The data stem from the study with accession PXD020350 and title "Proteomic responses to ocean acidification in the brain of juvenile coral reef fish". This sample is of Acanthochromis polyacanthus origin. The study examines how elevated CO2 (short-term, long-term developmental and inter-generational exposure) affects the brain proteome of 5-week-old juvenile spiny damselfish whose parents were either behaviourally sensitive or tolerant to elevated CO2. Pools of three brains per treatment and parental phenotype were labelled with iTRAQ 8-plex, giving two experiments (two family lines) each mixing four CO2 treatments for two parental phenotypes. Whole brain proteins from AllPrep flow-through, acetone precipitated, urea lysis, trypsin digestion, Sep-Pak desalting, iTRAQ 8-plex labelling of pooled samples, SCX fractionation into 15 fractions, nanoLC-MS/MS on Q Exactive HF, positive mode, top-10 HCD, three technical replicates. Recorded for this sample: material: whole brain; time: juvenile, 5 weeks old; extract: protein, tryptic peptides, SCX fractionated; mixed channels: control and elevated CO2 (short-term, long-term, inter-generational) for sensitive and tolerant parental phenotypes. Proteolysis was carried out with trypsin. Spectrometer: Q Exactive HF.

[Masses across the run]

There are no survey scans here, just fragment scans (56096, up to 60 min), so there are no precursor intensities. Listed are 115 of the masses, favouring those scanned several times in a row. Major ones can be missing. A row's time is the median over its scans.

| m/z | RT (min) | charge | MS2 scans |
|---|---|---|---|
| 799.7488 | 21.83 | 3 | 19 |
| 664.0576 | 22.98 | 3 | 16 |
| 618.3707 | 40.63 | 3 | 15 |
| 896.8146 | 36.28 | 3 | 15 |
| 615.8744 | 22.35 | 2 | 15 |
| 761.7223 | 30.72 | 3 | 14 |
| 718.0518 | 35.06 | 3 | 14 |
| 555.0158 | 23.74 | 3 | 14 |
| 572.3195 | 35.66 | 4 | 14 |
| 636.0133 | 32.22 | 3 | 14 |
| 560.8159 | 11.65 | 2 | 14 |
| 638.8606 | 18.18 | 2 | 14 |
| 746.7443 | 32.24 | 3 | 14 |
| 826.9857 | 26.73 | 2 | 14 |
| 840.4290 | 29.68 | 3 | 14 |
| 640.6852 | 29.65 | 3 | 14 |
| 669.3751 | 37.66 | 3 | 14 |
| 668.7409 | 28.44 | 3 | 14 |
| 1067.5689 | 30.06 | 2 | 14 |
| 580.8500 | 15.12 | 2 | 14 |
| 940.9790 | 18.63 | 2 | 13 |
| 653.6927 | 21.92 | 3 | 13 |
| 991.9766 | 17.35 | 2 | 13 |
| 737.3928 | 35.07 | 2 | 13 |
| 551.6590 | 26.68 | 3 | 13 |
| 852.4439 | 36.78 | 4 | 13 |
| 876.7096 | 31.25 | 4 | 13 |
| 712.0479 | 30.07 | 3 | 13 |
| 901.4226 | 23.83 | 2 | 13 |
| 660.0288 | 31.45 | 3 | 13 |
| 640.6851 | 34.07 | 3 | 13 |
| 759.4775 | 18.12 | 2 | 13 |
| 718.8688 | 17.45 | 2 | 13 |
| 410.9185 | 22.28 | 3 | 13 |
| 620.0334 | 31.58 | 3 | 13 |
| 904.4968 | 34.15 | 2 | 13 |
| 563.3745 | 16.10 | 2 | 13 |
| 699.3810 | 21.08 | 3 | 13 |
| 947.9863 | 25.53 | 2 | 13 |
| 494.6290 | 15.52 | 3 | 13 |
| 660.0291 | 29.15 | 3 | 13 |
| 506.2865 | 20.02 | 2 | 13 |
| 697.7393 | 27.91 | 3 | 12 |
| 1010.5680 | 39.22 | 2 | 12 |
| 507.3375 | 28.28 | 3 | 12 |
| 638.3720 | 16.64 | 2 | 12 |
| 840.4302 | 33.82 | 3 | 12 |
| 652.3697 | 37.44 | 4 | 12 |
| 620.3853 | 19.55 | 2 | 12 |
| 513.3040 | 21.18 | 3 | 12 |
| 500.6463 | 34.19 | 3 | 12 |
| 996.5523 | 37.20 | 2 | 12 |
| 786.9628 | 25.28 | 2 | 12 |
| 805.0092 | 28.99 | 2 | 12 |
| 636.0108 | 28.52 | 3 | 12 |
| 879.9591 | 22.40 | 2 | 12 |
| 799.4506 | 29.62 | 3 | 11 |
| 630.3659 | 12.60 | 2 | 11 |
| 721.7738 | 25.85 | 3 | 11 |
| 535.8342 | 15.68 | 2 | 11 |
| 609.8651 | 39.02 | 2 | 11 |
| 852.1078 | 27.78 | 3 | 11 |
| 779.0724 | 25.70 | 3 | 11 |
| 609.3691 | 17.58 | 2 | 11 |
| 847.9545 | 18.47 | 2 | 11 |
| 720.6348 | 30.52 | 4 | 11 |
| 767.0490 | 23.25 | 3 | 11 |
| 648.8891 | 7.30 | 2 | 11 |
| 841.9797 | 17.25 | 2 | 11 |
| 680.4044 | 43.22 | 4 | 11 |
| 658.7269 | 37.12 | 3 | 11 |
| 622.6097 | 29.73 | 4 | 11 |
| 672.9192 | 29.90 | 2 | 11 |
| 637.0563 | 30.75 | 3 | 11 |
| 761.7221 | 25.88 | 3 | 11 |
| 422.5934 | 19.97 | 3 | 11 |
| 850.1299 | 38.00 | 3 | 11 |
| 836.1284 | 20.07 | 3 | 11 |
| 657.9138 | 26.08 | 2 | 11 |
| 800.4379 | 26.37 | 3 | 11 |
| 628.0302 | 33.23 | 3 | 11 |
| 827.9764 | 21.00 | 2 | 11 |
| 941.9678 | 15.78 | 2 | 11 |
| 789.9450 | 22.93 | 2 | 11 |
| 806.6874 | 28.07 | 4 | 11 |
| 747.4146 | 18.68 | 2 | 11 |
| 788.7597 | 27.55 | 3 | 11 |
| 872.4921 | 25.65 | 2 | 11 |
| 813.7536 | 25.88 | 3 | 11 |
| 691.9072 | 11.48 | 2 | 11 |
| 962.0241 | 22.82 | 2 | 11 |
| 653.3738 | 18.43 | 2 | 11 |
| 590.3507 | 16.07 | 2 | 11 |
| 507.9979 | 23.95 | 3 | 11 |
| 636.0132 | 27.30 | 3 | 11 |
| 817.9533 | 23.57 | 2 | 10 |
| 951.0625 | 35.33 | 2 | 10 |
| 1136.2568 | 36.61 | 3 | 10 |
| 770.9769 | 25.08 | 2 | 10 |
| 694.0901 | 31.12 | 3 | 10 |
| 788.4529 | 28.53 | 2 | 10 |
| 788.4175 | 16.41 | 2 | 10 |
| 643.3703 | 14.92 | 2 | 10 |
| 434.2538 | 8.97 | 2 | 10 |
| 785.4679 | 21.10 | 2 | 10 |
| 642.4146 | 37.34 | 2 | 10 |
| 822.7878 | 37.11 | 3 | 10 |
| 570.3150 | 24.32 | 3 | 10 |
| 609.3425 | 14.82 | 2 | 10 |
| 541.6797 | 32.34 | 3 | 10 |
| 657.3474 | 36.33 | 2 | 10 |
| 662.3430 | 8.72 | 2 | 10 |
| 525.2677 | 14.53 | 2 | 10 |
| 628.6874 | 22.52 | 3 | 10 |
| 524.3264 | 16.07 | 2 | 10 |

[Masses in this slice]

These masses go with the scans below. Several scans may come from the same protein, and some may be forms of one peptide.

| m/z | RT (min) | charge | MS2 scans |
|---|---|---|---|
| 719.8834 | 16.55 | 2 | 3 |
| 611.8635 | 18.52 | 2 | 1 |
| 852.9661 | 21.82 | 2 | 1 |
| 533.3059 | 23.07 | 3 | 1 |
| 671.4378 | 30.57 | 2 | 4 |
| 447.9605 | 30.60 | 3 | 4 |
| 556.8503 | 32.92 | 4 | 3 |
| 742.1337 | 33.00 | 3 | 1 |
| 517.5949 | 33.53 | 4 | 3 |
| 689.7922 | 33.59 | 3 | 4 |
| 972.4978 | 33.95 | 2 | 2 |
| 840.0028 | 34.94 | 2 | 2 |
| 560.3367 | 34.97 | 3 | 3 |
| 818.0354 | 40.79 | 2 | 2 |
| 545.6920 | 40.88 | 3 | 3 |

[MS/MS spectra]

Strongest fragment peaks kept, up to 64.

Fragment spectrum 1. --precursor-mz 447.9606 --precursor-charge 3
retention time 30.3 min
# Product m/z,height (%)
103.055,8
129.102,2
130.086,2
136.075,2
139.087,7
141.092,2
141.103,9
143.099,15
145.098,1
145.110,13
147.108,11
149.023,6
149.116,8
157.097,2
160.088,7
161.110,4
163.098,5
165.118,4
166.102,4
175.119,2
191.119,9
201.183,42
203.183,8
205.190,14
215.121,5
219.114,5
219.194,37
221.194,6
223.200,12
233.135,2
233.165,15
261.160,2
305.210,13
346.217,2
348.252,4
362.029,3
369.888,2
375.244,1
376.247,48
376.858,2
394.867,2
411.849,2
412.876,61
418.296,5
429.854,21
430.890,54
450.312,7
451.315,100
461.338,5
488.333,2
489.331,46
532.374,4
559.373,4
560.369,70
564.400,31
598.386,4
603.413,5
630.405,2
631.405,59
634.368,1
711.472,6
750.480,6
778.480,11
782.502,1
Proposed peptide: [iTRAQ8plex]-ALAAFLK[iTRAQ8plex] - near certain, 99%
Source protein: Small ribosomal subunit protein eS19 (A0A3Q1F6S6)
Ions assigned: int. AF-CO at 191.119; int. AF at 219.114; int. FL-CO at 233.165; int. FL at 261.160; intact tag at 305.210; a1 at 348.252; b1 at 376.247; y1 at 451.315; a2 at 461.338; b2 at 489.331; a3 at 532.374; b3 at 560.369; y2 at 564.400; a4 at 603.413; b4 at 631.405; y3 at 711.472; a5 at 750.480; b5 at 778.480; y4 at 782.502

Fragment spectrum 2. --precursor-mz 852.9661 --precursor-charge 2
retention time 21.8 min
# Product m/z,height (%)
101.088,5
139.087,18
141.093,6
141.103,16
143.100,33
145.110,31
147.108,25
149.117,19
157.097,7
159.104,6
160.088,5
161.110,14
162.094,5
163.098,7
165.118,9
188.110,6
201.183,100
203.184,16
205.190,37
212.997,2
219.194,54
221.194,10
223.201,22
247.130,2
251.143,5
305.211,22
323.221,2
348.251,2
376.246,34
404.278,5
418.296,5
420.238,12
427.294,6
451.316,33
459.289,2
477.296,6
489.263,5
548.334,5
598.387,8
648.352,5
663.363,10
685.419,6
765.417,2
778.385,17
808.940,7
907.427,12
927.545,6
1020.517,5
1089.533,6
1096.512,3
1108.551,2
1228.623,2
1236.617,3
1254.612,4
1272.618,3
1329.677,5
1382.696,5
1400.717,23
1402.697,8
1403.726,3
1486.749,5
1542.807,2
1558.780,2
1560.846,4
Proposed peptide: [iTRAQ8plex]-ATADDELSFK[iTRAQ8plex] - near certain, 99%
Source protein: Growth factor receptor-bound protein 2b (A0A3Q1G2B2)
Ions assigned: intact tag at 305.211; a1 at 348.251; b1 at 376.246; y1 at 451.316; b2-H2O at 459.289; b2 at 477.296; b3 at 548.334; y2 at 598.387; b4 at 663.363; y3 at 685.419; b5 at 778.385; b6 at 907.427; y5 at 927.545; b7 at 1020.517; b8-H2O at 1089.533; y8 at 1228.623; b9-H2O at 1236.617; b9 at 1254.612; y9 at 1329.677

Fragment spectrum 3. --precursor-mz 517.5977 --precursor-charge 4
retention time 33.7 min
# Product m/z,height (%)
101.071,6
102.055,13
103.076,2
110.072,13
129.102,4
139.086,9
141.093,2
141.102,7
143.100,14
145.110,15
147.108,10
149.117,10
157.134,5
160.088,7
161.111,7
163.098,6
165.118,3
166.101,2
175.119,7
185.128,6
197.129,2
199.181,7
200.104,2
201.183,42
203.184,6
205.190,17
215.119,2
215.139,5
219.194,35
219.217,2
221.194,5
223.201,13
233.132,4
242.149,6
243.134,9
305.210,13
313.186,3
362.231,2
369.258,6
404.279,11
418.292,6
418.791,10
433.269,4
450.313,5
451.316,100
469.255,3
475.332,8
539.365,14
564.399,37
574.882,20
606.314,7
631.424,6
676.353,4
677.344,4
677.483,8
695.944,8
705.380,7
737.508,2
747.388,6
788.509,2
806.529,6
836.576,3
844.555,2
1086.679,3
Proposed peptide: [iTRAQ8plex]-K[iTRAQ8plex]VLQALELLK[iTRAQ8plex] - near certain, 99%
Source protein: Small ribosomal subunit protein eS19 (A0A3Q1F6S6)
Ions assigned: immonium Q at 101.071; immonium E at 102.055; intact tag at 305.210; int. LQA at 313.186; b1++ at 369.258; b2++ at 418.791; y1 at 451.316; b3++ at 475.332; b4++ at 539.365; y2 at 564.399; b5++ at 574.882; b6++ at 631.424; y3 at 677.483; b7++ at 695.944; b1 at 737.508; y4-H2O at 788.509; y4 at 806.529; b2 at 836.576

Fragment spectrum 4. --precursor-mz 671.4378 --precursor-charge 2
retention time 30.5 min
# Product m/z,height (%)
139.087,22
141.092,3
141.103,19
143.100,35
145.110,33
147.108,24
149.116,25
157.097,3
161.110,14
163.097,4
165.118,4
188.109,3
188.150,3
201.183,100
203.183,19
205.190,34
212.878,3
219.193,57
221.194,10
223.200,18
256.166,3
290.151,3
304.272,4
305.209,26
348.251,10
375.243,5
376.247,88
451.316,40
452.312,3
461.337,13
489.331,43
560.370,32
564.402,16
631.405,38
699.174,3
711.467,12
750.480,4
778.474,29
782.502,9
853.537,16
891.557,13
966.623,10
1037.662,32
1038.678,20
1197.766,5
Same neutral mass as scan 1, in a different charge state and at about the same time. The peaks in common include that scan's b2, b3, b4, b5, y1, y2, y3 and y4.
Proposed peptide: [iTRAQ8plex]-ALAAFLK[iTRAQ8plex] - near certain, 99%
Source protein: Small ribosomal subunit protein eS19 (A0A3Q1F6S6)
Ions assigned: int. LAA at 256.166; int. AAF at 290.151; intact tag at 305.209; a1 at 348.251; b1 at 376.247; y1 at 451.316; a2 at 461.337; b2 at 489.331; b3 at 560.370; y2 at 564.402; b4 at 631.405; y3 at 711.467; a5 at 750.480; b5 at 778.474; y4 at 782.502; y5 at 853.537; b6 at 891.557; y6 at 966.623

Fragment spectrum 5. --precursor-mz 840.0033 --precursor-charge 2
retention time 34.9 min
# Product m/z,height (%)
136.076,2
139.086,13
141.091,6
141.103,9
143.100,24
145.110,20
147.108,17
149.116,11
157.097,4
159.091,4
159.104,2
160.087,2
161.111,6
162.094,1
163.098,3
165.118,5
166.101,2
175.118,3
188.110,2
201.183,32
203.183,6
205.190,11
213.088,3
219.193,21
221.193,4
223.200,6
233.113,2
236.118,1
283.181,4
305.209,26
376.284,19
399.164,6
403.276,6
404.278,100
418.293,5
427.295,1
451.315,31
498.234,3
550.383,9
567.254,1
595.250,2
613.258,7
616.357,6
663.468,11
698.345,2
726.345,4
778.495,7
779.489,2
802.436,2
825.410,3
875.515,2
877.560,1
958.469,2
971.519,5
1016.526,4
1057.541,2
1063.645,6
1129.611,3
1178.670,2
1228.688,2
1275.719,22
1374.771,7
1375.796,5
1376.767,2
Proposed peptide: [iTRAQ8plex]-VPDWVDLVK[iTRAQ8plex] - near certain, 99%
Source protein: Small ribosomal subunit protein eS19 (A0A3Q1F6S6)
Ions assigned: immonium W at 159.091; int. PD at 213.088; intact tag at 305.209; a1 at 376.284; int. PDW at 399.164; b1 at 404.278; y1 at 451.315; int. PDWV at 498.234; y2 at 550.383; int. PDWVD at 613.258; b3 at 616.357; y3 at 663.468; int. PDWVDL at 726.345; y4 at 778.495; b4 at 802.436; y5 at 877.560; b6 at 1016.526; y6 at 1063.645; b7 at 1129.611; y7 at 1178.670; b8 at 1228.688; y8 at 1275.719

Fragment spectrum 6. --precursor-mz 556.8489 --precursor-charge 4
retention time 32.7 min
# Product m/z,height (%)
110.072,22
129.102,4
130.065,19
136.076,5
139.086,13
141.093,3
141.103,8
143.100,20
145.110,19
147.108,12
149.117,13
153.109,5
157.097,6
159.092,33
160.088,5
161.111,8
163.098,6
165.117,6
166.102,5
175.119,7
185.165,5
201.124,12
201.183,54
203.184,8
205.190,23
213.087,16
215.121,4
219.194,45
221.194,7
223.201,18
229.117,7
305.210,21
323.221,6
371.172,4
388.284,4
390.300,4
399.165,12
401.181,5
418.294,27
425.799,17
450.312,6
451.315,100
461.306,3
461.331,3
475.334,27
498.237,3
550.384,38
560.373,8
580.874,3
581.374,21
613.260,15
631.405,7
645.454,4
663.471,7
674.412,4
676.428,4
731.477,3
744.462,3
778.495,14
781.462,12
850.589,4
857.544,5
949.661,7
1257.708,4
Relative to scan 5, this peptide measures about 545.37 Da heavier. Recurring here: that scan's y1, y2, y3 and y4. Shifted by that mass: scan 5's b1 to 949.661 (b3 here).
Proposed peptide: [iTRAQ8plex]-LK[iTRAQ8plex]VPDWVDLVK[iTRAQ8plex] - near certain, 99%
Source protein: Small ribosomal subunit protein eS19 (A0A3Q1F6S6)
Ions assigned: immonium W at 159.092; intact tag at 305.210; a1 at 390.300; int. PDW at 399.165; int. DWV at 401.181; b1 at 418.294; b2++ at 425.799; y1 at 451.315; b3++ at 475.334; y2 at 550.384; b5++ at 581.374; int. PDWVD at 613.260; y3-H2O at 645.454; y3 at 663.471; b6++ at 674.412; y4 at 778.495; b8++ at 781.462; b2 at 850.589; b3 at 949.661; y8-H2O at 1257.708

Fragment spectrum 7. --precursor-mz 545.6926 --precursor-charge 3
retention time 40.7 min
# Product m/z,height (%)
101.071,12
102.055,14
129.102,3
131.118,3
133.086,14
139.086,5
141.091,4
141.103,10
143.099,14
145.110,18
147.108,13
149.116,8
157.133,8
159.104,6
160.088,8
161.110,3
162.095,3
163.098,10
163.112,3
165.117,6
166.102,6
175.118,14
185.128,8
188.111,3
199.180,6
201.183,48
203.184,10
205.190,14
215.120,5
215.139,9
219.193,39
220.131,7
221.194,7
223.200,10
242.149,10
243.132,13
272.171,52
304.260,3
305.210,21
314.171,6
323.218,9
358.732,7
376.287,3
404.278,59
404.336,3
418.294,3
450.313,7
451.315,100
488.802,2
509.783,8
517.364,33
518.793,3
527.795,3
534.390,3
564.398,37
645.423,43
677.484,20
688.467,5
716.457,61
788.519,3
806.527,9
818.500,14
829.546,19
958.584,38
Relative to scan 3, the neutral mass is about 432.31 Da lighter. Recurring here: scan 3's y1, y2, y3 and y4. Moved by the same mass: that scan's b2 to 404.278 (b1 here).
Proposed peptide: [iTRAQ8plex]-VLQALELLK[iTRAQ8plex] - near certain, 99%
Source protein: Small ribosomal subunit protein eS19 (A0A3Q1F6S6)
Ions assigned: immonium Q at 101.071; immonium E at 102.055; int. AL-CO at 157.133; int. AL at 185.128; int. LE-CO at 215.139; int. LQ at 242.149; int. LE at 243.132; intact tag at 305.210; int. ALE at 314.171; a1 at 376.287; b1 at 404.278; y1 at 451.315; b2 at 517.364; y2 at 564.398; b3 at 645.423; y3 at 677.484; a4 at 688.467; b4 at 716.457; y4-H2O at 788.519; y4 at 806.527; b5 at 829.546; b6 at 958.584

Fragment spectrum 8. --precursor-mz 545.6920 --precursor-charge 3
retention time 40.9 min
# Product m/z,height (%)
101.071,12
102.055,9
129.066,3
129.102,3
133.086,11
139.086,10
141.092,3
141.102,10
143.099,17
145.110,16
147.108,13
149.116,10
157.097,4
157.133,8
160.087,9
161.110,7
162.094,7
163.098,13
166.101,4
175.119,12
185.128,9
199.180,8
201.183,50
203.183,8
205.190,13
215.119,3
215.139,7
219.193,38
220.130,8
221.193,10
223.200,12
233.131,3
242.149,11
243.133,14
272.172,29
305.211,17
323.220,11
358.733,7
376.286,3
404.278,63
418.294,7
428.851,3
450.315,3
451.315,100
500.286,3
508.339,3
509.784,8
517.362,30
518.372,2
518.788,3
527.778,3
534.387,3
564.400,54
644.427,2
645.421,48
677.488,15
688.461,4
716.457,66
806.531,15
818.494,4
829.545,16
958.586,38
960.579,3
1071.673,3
Same precursor as scan 7 and at about the same time. The peaks in common include scan 7's b3, b4, b5, b6, y1, y2, y3 and y4.
Proposed peptide: [iTRAQ8plex]-VLQALELLK[iTRAQ8plex] - near certain, 99%
Source protein: Small ribosomal subunit protein eS19 (A0A3Q1F6S6)
Ions assigned: immonium Q at 101.071; immonium E at 102.055; int. AL-CO at 157.133; int. AL at 185.128; int. LE-CO at 215.139; int. LQ at 242.149; int. LE at 243.133; intact tag at 305.211; a1 at 376.286; b1 at 404.278; y1 at 451.315; b2 at 517.362; y2 at 564.400; b3 at 645.421; y3 at 677.488; a4 at 688.461; b4 at 716.457; y4 at 806.531; b5 at 829.545; b6 at 958.586; b7 at 1071.673

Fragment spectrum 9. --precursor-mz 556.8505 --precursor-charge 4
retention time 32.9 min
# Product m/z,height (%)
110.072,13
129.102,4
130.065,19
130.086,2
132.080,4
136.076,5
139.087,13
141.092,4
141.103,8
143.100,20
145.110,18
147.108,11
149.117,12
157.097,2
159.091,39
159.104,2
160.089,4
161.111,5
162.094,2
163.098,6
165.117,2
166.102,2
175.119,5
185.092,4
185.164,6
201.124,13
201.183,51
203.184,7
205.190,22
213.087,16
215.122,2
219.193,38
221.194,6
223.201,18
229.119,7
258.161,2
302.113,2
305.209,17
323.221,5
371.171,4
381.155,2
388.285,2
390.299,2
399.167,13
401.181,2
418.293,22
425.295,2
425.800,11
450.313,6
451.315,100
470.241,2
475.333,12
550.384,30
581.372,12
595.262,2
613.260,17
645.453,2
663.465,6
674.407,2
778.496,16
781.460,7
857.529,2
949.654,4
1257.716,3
The same precursor as scan 6 and at about the same time. The peaks in common include that scan's b3++, b5++, b6++, b8++, y1, y2, y3 and y4.
Proposed peptide: [iTRAQ8plex]-LK[iTRAQ8plex]VPDWVDLVK[iTRAQ8plex] - near certain, 99%
Source protein: Small ribosomal subunit protein eS19 (A0A3Q1F6S6)
Ions assigned: immonium W at 159.091; intact tag at 305.209; a1 at 390.299; int. DWV at 401.181; b1 at 418.293; b2++ at 425.800; y1 at 451.315; b3++ at 475.333; y2 at 550.384; b5++ at 581.372; int. PDWVD at 613.260; y3-H2O at 645.453; y3 at 663.465; b6++ at 674.407; y4 at 778.496; b8++ at 781.460; b3 at 949.654; y8-H2O at 1257.716

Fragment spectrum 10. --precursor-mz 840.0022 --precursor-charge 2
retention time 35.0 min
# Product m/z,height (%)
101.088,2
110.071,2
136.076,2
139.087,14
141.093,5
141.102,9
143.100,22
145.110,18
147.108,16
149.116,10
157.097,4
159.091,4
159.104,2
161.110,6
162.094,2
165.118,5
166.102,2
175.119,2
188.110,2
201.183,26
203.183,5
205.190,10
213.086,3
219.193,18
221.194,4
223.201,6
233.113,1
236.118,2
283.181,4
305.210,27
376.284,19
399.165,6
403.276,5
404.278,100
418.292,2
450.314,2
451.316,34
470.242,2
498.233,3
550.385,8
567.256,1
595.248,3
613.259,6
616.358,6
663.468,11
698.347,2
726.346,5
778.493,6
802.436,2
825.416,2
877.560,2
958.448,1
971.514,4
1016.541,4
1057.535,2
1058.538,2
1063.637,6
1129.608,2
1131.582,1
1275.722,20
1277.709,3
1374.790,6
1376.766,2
The same precursor as scan 5 and at about the same time. Recurring here: scan 5's b7, y1, y2, y3, y4, y5, y6 and y8.
Proposed peptide: [iTRAQ8plex]-VPDWVDLVK[iTRAQ8plex] - near certain, 99%
Source protein: Small ribosomal subunit protein eS19 (A0A3Q1F6S6)
Ions assigned: immonium W at 159.091; int. PD at 213.086; intact tag at 305.210; a1 at 376.284; int. PDW at 399.165; b1 at 404.278; y1 at 451.316; int. PDWV at 498.233; y2 at 550.385; int. PDWVD at 613.259; b3 at 616.358; y3 at 663.468; int. PDWVDL at 726.346; y4 at 778.493; b4 at 802.436; y5 at 877.560; b6 at 1016.541; y6 at 1063.637; b7 at 1129.608; y8 at 1275.722

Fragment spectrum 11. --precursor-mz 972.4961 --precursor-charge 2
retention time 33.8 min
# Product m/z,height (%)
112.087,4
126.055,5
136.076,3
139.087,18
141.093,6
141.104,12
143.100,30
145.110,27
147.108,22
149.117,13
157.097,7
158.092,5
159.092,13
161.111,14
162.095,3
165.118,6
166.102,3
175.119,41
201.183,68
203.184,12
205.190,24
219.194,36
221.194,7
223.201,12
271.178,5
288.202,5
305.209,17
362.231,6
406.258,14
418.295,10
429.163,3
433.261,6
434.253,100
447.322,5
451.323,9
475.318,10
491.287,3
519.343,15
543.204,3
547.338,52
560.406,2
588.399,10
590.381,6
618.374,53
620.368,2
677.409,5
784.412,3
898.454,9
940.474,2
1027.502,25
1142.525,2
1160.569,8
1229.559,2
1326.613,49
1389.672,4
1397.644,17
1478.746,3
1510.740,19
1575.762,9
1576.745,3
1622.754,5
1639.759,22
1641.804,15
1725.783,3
Proposed peptide: [iTRAQ8plex]-ELAPSDENWFYIR - near certain, 99%
Source protein: Small ribosomal subunit protein eS19 (A0A3Q1F6S6)
Ions assigned: immonium R-NH3 at 112.087; immonium Y at 136.076; y1-NH3 at 158.092; immonium W at 159.092; y1 at 175.119; y2-NH3 at 271.178; y2 at 288.202; a1 at 406.258; int. PSDE at 429.163; b1 at 434.253; a2 at 519.343; int. PSDEN at 543.204; b2 at 547.338; a3 at 590.381; b3 at 618.374; y5 at 784.412; y6 at 898.454; y7 at 1027.502; y8 at 1142.525; b8 at 1160.569; y9 at 1229.559; y10 at 1326.613; y11 at 1397.644; y12 at 1510.740; b11-NH3 at 1639.759

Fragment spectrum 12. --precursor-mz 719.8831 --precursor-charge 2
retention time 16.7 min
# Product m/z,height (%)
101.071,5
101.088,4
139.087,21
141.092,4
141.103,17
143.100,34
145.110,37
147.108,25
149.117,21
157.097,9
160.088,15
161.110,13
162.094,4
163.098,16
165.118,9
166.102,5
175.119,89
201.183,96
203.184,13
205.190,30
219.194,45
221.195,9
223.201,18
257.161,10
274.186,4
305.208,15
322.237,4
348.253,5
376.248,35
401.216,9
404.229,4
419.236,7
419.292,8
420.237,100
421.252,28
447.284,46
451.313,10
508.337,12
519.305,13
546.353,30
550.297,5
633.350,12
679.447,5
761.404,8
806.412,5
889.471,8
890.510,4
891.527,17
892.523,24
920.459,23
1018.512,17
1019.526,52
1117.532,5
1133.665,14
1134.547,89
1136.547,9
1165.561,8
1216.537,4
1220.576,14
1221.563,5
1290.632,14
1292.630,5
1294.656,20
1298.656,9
Proposed peptide: [iTRAQ8plex]-DVNQQEFVR - near certain, 99%
Source protein: Small ribosomal subunit protein eS19 (A0A3Q1F6S6)
Ions assigned: immonium Q at 101.071; y1 at 175.119; y2-NH3 at 257.161; y2 at 274.186; y3-NH3 at 404.229; b1 at 420.237; y3 at 421.252; b2 at 519.305; y4 at 550.297; b3 at 633.350; b4 at 761.404; y6 at 806.412; b5 at 889.471; y7 at 920.459; b6 at 1018.512; y8 at 1019.526; b7 at 1165.561

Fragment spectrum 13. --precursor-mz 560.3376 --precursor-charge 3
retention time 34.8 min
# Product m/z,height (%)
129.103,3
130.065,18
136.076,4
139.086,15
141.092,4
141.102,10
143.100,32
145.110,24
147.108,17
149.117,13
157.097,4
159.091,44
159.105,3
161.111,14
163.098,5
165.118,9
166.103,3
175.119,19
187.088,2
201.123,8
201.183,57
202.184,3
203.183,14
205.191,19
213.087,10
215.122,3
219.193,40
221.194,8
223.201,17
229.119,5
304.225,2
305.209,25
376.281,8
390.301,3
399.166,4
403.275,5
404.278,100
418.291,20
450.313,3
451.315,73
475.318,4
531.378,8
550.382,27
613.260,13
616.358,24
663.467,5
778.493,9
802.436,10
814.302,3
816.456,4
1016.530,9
Same neutral mass as scan 5, at another charge and at about the same time. The peaks in common include that scan's b1, b3, b4, b6, y1, y2, y3 and y4.
Proposed peptide: [iTRAQ8plex]-VPDWVDLVK[iTRAQ8plex] - near certain, 99%
Source protein: Small ribosomal subunit protein eS19 (A0A3Q1F6S6)
Ions assigned: immonium W at 159.091; intact tag at 305.209; a1 at 376.281; int. PDW at 399.166; b1 at 404.278; y1 at 451.315; y2 at 550.382; int. PDWVD at 613.260; b3 at 616.358; y3 at 663.467; y4 at 778.493; b4 at 802.436; b6 at 1016.530

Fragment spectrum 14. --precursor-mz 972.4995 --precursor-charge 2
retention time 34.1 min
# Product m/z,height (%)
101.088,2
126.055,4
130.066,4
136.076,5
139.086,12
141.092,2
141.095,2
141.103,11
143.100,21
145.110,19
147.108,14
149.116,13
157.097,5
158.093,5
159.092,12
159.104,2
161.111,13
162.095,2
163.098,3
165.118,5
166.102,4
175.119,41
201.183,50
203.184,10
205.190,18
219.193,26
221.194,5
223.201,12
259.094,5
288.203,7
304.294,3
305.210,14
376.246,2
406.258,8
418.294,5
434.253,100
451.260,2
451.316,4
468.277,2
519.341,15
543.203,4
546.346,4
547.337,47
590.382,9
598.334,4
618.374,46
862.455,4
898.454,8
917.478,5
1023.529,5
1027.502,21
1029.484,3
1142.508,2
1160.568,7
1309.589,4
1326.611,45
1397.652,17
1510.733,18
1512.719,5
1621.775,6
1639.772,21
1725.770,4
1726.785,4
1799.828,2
The same precursor as scan 11 and at about the same time. Shared peaks include that scan's y1, y2, y6, y7, y8, y10, y11 and y12.
Proposed peptide: [iTRAQ8plex]-ELAPSDENWFYIR - very likely, 90%
Source protein: Small ribosomal subunit protein eS19 (A0A3Q1F6S6)
Ions assigned: immonium Y at 136.076; y1-NH3 at 158.093; immonium W at 159.092; y1 at 175.119; y2 at 288.203; intact tag at 305.210; a1 at 406.258; b1 at 434.253; y3 at 451.260; a2 at 519.341; int. PSDEN at 543.203; b2 at 547.337; a3 at 590.382; y4 at 598.334; b3 at 618.374; y6 at 898.454; b6 at 917.478; y7 at 1027.502; y8 at 1142.508; b8 at 1160.568; y10-NH3 at 1309.589; y10 at 1326.611; y11 at 1397.652; y12 at 1510.733; b11-NH3 at 1639.772

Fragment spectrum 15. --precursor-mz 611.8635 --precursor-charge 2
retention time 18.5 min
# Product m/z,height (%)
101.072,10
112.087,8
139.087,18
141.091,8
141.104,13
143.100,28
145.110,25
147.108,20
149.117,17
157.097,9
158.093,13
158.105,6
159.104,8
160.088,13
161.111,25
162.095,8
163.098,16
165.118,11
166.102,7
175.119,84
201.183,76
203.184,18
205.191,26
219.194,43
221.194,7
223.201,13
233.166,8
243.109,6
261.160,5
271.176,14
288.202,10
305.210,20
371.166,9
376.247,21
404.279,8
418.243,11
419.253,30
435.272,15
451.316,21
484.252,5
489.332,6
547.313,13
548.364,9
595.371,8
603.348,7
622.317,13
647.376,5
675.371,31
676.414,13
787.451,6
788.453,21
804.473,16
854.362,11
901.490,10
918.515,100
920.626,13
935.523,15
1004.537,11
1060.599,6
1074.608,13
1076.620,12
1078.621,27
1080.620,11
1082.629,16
Proposed peptide: [iTRAQ8plex]-NQQIFLR - near certain, 99%
Source protein: Growth factor receptor-bound protein 2b (A0A3Q1G2B2)
Ions assigned: immonium Q at 101.072; immonium R-NH3 at 112.087; y1-NH3 at 158.093; y1 at 175.119; y2-NH3 at 271.176; y2 at 288.202; intact tag at 305.210; y3-NH3 at 418.243; b1 at 419.253; y3 at 435.272; b2 at 547.313; y4 at 548.364; precursor-NH3++ at 603.348; a3 at 647.376; b3 at 675.371; y5 at 676.414; y6-NH3 at 787.451; b4 at 788.453; y6 at 804.473; b5 at 935.523

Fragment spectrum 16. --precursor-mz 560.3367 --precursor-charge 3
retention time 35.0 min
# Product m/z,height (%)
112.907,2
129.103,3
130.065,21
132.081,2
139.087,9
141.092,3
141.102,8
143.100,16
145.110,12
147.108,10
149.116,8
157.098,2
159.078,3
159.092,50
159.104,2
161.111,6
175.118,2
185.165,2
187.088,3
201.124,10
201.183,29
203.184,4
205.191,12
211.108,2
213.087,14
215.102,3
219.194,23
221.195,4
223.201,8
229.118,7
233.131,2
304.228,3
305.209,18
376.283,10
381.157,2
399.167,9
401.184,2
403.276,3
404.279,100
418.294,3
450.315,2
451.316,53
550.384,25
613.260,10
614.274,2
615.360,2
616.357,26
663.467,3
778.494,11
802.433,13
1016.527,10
Same neutral mass as scan 10, in a different charge state and at about the same time. Recurring here: that scan's b1, b3, b4, b6, y1, y2, y3 and y4.
Proposed peptide: [iTRAQ8plex]-VPDWVDLVK[iTRAQ8plex] - near certain, 99%
Source protein: Small ribosomal subunit protein eS19 (A0A3Q1F6S6)
Ions assigned: immonium W at 159.092; int. DL-CO at 201.124; int. PD at 213.087; int. VD at 215.102; int. DL at 229.118; intact tag at 305.209; a1 at 376.283; int. PDW at 399.167; b1 at 404.279; y1 at 451.316; y2 at 550.384; int. PDWVD at 613.260; b3 at 616.357; y3 at 663.467; y4 at 778.494; b4 at 802.433; b6 at 1016.527

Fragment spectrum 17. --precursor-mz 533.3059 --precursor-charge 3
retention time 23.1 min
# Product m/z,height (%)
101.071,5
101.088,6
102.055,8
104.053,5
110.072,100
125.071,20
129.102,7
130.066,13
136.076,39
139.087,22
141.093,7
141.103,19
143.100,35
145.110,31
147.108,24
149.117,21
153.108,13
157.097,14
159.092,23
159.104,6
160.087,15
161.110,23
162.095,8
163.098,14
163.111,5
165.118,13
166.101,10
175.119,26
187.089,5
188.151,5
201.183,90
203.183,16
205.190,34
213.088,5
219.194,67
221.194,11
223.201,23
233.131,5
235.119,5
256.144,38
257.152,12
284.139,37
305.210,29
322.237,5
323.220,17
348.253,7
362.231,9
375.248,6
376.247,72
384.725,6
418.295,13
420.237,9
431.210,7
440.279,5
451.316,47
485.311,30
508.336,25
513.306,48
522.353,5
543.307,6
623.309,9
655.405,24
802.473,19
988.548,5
Proposed peptide: [iTRAQ8plex]-AHPWFFGK[iTRAQ8plex] - near certain, 99%
Source protein: Growth factor receptor-bound protein 2b (A0A3Q1G2B2)
Ions assigned: immonium H at 110.072; immonium W at 159.092; intact tag at 305.210; a1 at 348.253; b1 at 376.247; y1 at 451.316; a2 at 485.311; y2 at 508.336; b2 at 513.306; y6++ at 543.307; y3 at 655.405; y4 at 802.473; y5 at 988.548

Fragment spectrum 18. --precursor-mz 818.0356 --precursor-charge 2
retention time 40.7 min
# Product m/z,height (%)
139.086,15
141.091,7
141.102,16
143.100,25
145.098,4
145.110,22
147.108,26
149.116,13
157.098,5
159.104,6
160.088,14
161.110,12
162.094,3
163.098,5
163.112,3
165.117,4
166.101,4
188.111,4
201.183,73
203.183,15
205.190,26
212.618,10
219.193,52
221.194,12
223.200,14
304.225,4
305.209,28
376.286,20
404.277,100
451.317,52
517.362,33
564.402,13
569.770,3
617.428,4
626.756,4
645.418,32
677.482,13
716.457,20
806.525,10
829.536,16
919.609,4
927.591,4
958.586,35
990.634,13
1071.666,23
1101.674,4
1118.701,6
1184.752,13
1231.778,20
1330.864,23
The same neutral mass as scan 7, in a different charge state and at about the same time. Recurring here: scan 7's b3, b4, b5, b6, y1, y2, y3 and y4.
Proposed peptide: [iTRAQ8plex]-VLQALELLK[iTRAQ8plex] - near certain, 99%
Source protein: Small ribosomal subunit protein eS19 (A0A3Q1F6S6)
Ions assigned: intact tag at 305.209; a1 at 376.286; b1 at 404.277; y1 at 451.317; b2 at 517.362; y2 at 564.402; a3 at 617.428; b3 at 645.418; y3 at 677.482; b4 at 716.457; y4 at 806.525; b5 at 829.536; y5 at 919.609; b6 at 958.586; y6 at 990.634; b7 at 1071.666; y7-NH3 at 1101.674; y7 at 1118.701; b8 at 1184.752; y8 at 1231.778

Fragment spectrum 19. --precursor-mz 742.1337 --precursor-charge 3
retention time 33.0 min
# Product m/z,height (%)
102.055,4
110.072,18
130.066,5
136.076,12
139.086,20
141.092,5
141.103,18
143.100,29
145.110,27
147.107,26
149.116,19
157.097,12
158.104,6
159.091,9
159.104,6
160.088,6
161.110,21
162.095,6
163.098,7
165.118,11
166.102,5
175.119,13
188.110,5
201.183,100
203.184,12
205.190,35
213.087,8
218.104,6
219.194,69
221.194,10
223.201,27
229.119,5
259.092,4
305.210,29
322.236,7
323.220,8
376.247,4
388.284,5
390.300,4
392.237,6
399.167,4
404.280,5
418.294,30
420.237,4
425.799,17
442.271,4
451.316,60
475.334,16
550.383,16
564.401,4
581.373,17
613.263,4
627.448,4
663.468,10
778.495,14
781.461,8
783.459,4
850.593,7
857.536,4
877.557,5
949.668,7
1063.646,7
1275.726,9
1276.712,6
The same neutral mass as scan 9, at another charge and at about the same time. Shared peaks include that scan's b3, b3++, b5++, b8++, y1, y2, y3 and y4.
Proposed peptide: [iTRAQ8plex]-LK[iTRAQ8plex]VPDWVDLVK[iTRAQ8plex] - near certain, 99%
Source protein: Small ribosomal subunit protein eS19 (A0A3Q1F6S6)
Ions assigned: immonium W at 159.091; intact tag at 305.210; a1 at 390.300; int. PDW at 399.167; b1 at 418.294; b2++ at 425.799; y1 at 451.316; b3++ at 475.334; y2 at 550.383; b5++ at 581.373; int. PDWVD at 613.263; y3 at 663.468; y4 at 778.495; b8++ at 781.461; b2 at 850.593; y5 at 877.557; b3 at 949.668; y6 at 1063.646; y8 at 1275.726

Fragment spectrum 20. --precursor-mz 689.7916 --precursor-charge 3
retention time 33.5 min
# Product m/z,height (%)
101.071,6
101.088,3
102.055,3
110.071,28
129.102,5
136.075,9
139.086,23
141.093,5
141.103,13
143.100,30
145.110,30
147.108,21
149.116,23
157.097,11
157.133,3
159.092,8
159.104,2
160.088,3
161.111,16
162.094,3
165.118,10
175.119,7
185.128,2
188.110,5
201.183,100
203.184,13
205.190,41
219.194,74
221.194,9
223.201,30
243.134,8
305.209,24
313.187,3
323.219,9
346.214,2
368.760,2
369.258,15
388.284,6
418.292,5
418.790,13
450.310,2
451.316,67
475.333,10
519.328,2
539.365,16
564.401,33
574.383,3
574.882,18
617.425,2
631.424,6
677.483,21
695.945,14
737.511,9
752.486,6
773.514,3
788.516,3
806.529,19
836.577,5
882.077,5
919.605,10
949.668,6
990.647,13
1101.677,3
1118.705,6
Same neutral mass as scan 3, in a different charge state and at about the same time. The peaks in common include scan 3's b4++, b5++, b6++, b7++, y1, y2, y3 and y4.
Proposed peptide: [iTRAQ8plex]-K[iTRAQ8plex]VLQALELLK[iTRAQ8plex] - near certain, 99%
Source protein: Small ribosomal subunit protein eS19 (A0A3Q1F6S6)
Ions assigned: immonium Q at 101.071; immonium E at 102.055; intact tag at 305.209; int. LQA at 313.187; b1++ at 369.258; b2++ at 418.790; y1 at 451.316; b3++ at 475.333; b4++ at 539.365; y2 at 564.401; b5++ at 574.882; b6++ at 631.424; y3 at 677.483; b7++ at 695.945; b1 at 737.511; b8++ at 752.486; y4-H2O at 788.516; y4 at 806.529; b2 at 836.577; y5 at 919.605; b3 at 949.668; y6 at 990.647; y7-NH3 at 1101.677; y7 at 1118.705

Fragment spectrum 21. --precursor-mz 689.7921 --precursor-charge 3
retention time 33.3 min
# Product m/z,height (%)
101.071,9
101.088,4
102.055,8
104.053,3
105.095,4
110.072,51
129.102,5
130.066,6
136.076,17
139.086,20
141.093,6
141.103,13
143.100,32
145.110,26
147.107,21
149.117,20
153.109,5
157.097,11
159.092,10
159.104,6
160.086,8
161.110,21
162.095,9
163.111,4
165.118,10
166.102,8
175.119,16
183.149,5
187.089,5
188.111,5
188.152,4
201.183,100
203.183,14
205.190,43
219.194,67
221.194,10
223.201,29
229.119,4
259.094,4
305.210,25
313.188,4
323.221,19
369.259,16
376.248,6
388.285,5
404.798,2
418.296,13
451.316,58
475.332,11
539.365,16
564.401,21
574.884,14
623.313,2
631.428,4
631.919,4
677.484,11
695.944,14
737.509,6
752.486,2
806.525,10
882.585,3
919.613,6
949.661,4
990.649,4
Same precursor as scan 20 and at about the same time. The peaks in common include scan 20's b7++, b8++, y1, y2, y3, y4, y5 and y6.
Proposed peptide: [iTRAQ8plex]-K[iTRAQ8plex]VLQALELLK[iTRAQ8plex] - near certain, 99%
Source protein: Small ribosomal subunit protein eS19 (A0A3Q1F6S6)
Ions assigned: immonium Q at 101.071; immonium E at 102.055; intact tag at 305.210; int. LQA at 313.188; b1++ at 369.259; y1 at 451.316; b3++ at 475.332; b4++ at 539.365; y2 at 564.401; b5++ at 574.884; b6++ at 631.428; y3 at 677.484; b7++ at 695.944; b1 at 737.509; b8++ at 752.486; y4 at 806.525; y5 at 919.613; b3 at 949.661; y6 at 990.649

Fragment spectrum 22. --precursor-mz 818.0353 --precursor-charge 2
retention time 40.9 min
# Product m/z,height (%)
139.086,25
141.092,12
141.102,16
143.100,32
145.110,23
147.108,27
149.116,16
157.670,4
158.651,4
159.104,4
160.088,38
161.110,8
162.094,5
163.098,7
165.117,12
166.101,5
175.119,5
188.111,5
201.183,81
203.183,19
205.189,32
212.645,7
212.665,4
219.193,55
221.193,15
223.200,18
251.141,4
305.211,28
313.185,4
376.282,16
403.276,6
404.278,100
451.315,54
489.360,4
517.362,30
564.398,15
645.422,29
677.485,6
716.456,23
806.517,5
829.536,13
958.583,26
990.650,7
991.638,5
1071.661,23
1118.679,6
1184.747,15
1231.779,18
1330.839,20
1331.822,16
The same neutral mass as scan 7, at another charge and at about the same time. Recurring here: scan 7's b3, b4, b5, b6, y1, y2, y3 and y4.
Proposed peptide: [iTRAQ8plex]-VLQALELLK[iTRAQ8plex] - near certain, 99%
Source protein: Small ribosomal subunit protein eS19 (A0A3Q1F6S6)
Ions assigned: intact tag at 305.211; int. LQA at 313.185; a1 at 376.282; b1 at 404.278; y1 at 451.315; a2 at 489.360; b2 at 517.362; y2 at 564.398; b3 at 645.422; y3 at 677.485; b4 at 716.456; y4 at 806.517; b5 at 829.536; b6 at 958.583; y6 at 990.650; b7 at 1071.661; b8 at 1184.747; y8 at 1231.779

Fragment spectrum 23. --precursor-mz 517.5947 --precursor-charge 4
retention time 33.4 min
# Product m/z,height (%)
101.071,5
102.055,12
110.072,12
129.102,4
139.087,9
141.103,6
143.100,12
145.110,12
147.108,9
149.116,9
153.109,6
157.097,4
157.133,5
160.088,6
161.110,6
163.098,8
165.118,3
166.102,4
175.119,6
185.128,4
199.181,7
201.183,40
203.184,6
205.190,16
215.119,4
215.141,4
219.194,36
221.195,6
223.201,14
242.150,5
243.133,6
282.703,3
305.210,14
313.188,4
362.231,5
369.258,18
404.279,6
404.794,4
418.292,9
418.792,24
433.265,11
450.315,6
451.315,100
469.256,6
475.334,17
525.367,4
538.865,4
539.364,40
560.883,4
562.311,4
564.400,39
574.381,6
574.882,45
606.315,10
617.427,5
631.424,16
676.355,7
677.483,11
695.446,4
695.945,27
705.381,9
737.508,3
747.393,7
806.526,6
Same neutral mass as scan 20, in a different charge state and at about the same time. Recurring here: scan 20's b4++, b5++, b6++, b7++, y1, y2, y3 and y4.
Proposed peptide: [iTRAQ8plex]-K[iTRAQ8plex]VLQALELLK[iTRAQ8plex] - near certain, 99%
Source protein: Small ribosomal subunit protein eS19 (A0A3Q1F6S6)
Ions assigned: immonium Q at 101.071; immonium E at 102.055; int. AL-CO at 157.133; int. AL at 185.128; int. LQ at 242.150; int. LE at 243.133; y2++ at 282.703; intact tag at 305.210; int. LQA at 313.188; b1++ at 369.258; b2++ at 418.792; y1 at 451.315; b3++ at 475.334; b4++ at 539.364; y2 at 564.400; b5++ at 574.882; b6++ at 631.424; y3 at 677.483; b7++ at 695.945; b1 at 737.508; y4 at 806.526

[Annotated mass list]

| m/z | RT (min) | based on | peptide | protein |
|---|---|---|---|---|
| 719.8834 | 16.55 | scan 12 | [iTRAQ8plex]-DVNQQEFVR | Small ribosomal subunit protein eS19 (A0A3Q1F6S6) |
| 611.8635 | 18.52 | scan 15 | [iTRAQ8plex]-NQQIFLR | Growth factor receptor-bound protein 2b (A0A3Q1G2B2) |
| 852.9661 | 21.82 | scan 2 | [iTRAQ8plex]-ATADDELSFK[iTRAQ8plex] | Growth factor receptor-bound protein 2b (A0A3Q1G2B2) |
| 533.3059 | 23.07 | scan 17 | [iTRAQ8plex]-AHPWFFGK[iTRAQ8plex] | Growth factor receptor-bound protein 2b (A0A3Q1G2B2) |
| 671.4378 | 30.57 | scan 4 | [iTRAQ8plex]-ALAAFLK[iTRAQ8plex] | Small ribosomal subunit protein eS19 (A0A3Q1F6S6) |
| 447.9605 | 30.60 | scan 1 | [iTRAQ8plex]-ALAAFLK[iTRAQ8plex] | Small ribosomal subunit protein eS19 (A0A3Q1F6S6) |
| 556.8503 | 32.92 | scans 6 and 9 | [iTRAQ8plex]-LK[iTRAQ8plex]VPDWVDLVK[iTRAQ8plex] | Small ribosomal subunit protein eS19 (A0A3Q1F6S6) |
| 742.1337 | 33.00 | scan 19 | [iTRAQ8plex]-LK[iTRAQ8plex]VPDWVDLVK[iTRAQ8plex] | Small ribosomal subunit protein eS19 (A0A3Q1F6S6) |
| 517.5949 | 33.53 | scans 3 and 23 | [iTRAQ8plex]-K[iTRAQ8plex]VLQALELLK[iTRAQ8plex] | Small ribosomal subunit protein eS19 (A0A3Q1F6S6) |
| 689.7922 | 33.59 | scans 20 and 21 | [iTRAQ8plex]-K[iTRAQ8plex]VLQALELLK[iTRAQ8plex] | Small ribosomal subunit protein eS19 (A0A3Q1F6S6) |
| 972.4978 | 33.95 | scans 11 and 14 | [iTRAQ8plex]-ELAPSDENWFYIR | Small ribosomal subunit protein eS19 (A0A3Q1F6S6) |
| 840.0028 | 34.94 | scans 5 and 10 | [iTRAQ8plex]-VPDWVDLVK[iTRAQ8plex] | Small ribosomal subunit protein eS19 (A0A3Q1F6S6) |
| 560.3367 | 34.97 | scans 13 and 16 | [iTRAQ8plex]-VPDWVDLVK[iTRAQ8plex] | Small ribosomal subunit protein eS19 (A0A3Q1F6S6) |
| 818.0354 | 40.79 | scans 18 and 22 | [iTRAQ8plex]-VLQALELLK[iTRAQ8plex] | Small ribosomal subunit protein eS19 (A0A3Q1F6S6) |
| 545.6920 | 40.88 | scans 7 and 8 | [iTRAQ8plex]-VLQALELLK[iTRAQ8plex] | Small ribosomal subunit protein eS19 (A0A3Q1F6S6) |

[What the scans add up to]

- Scans 1, 3, 4, 5, 6, 7, 8, 9, 10, 11, 12, 13, 14, 16, 18, 19, 20, 21, 22 and 23: 7 peptides of Small ribosomal subunit protein eS19 (A0A3Q1F6S6). These scans cover residues 25-40, 45-55, 61-73 and 119-128 of its 163 residues.
- Scans 2, 15 and 17: 3 peptides of Growth factor receptor-bound protein 2b (A0A3Q1G2B2). These scans cover residues 11-20, 57-64 and 143-149 of its 217 residues.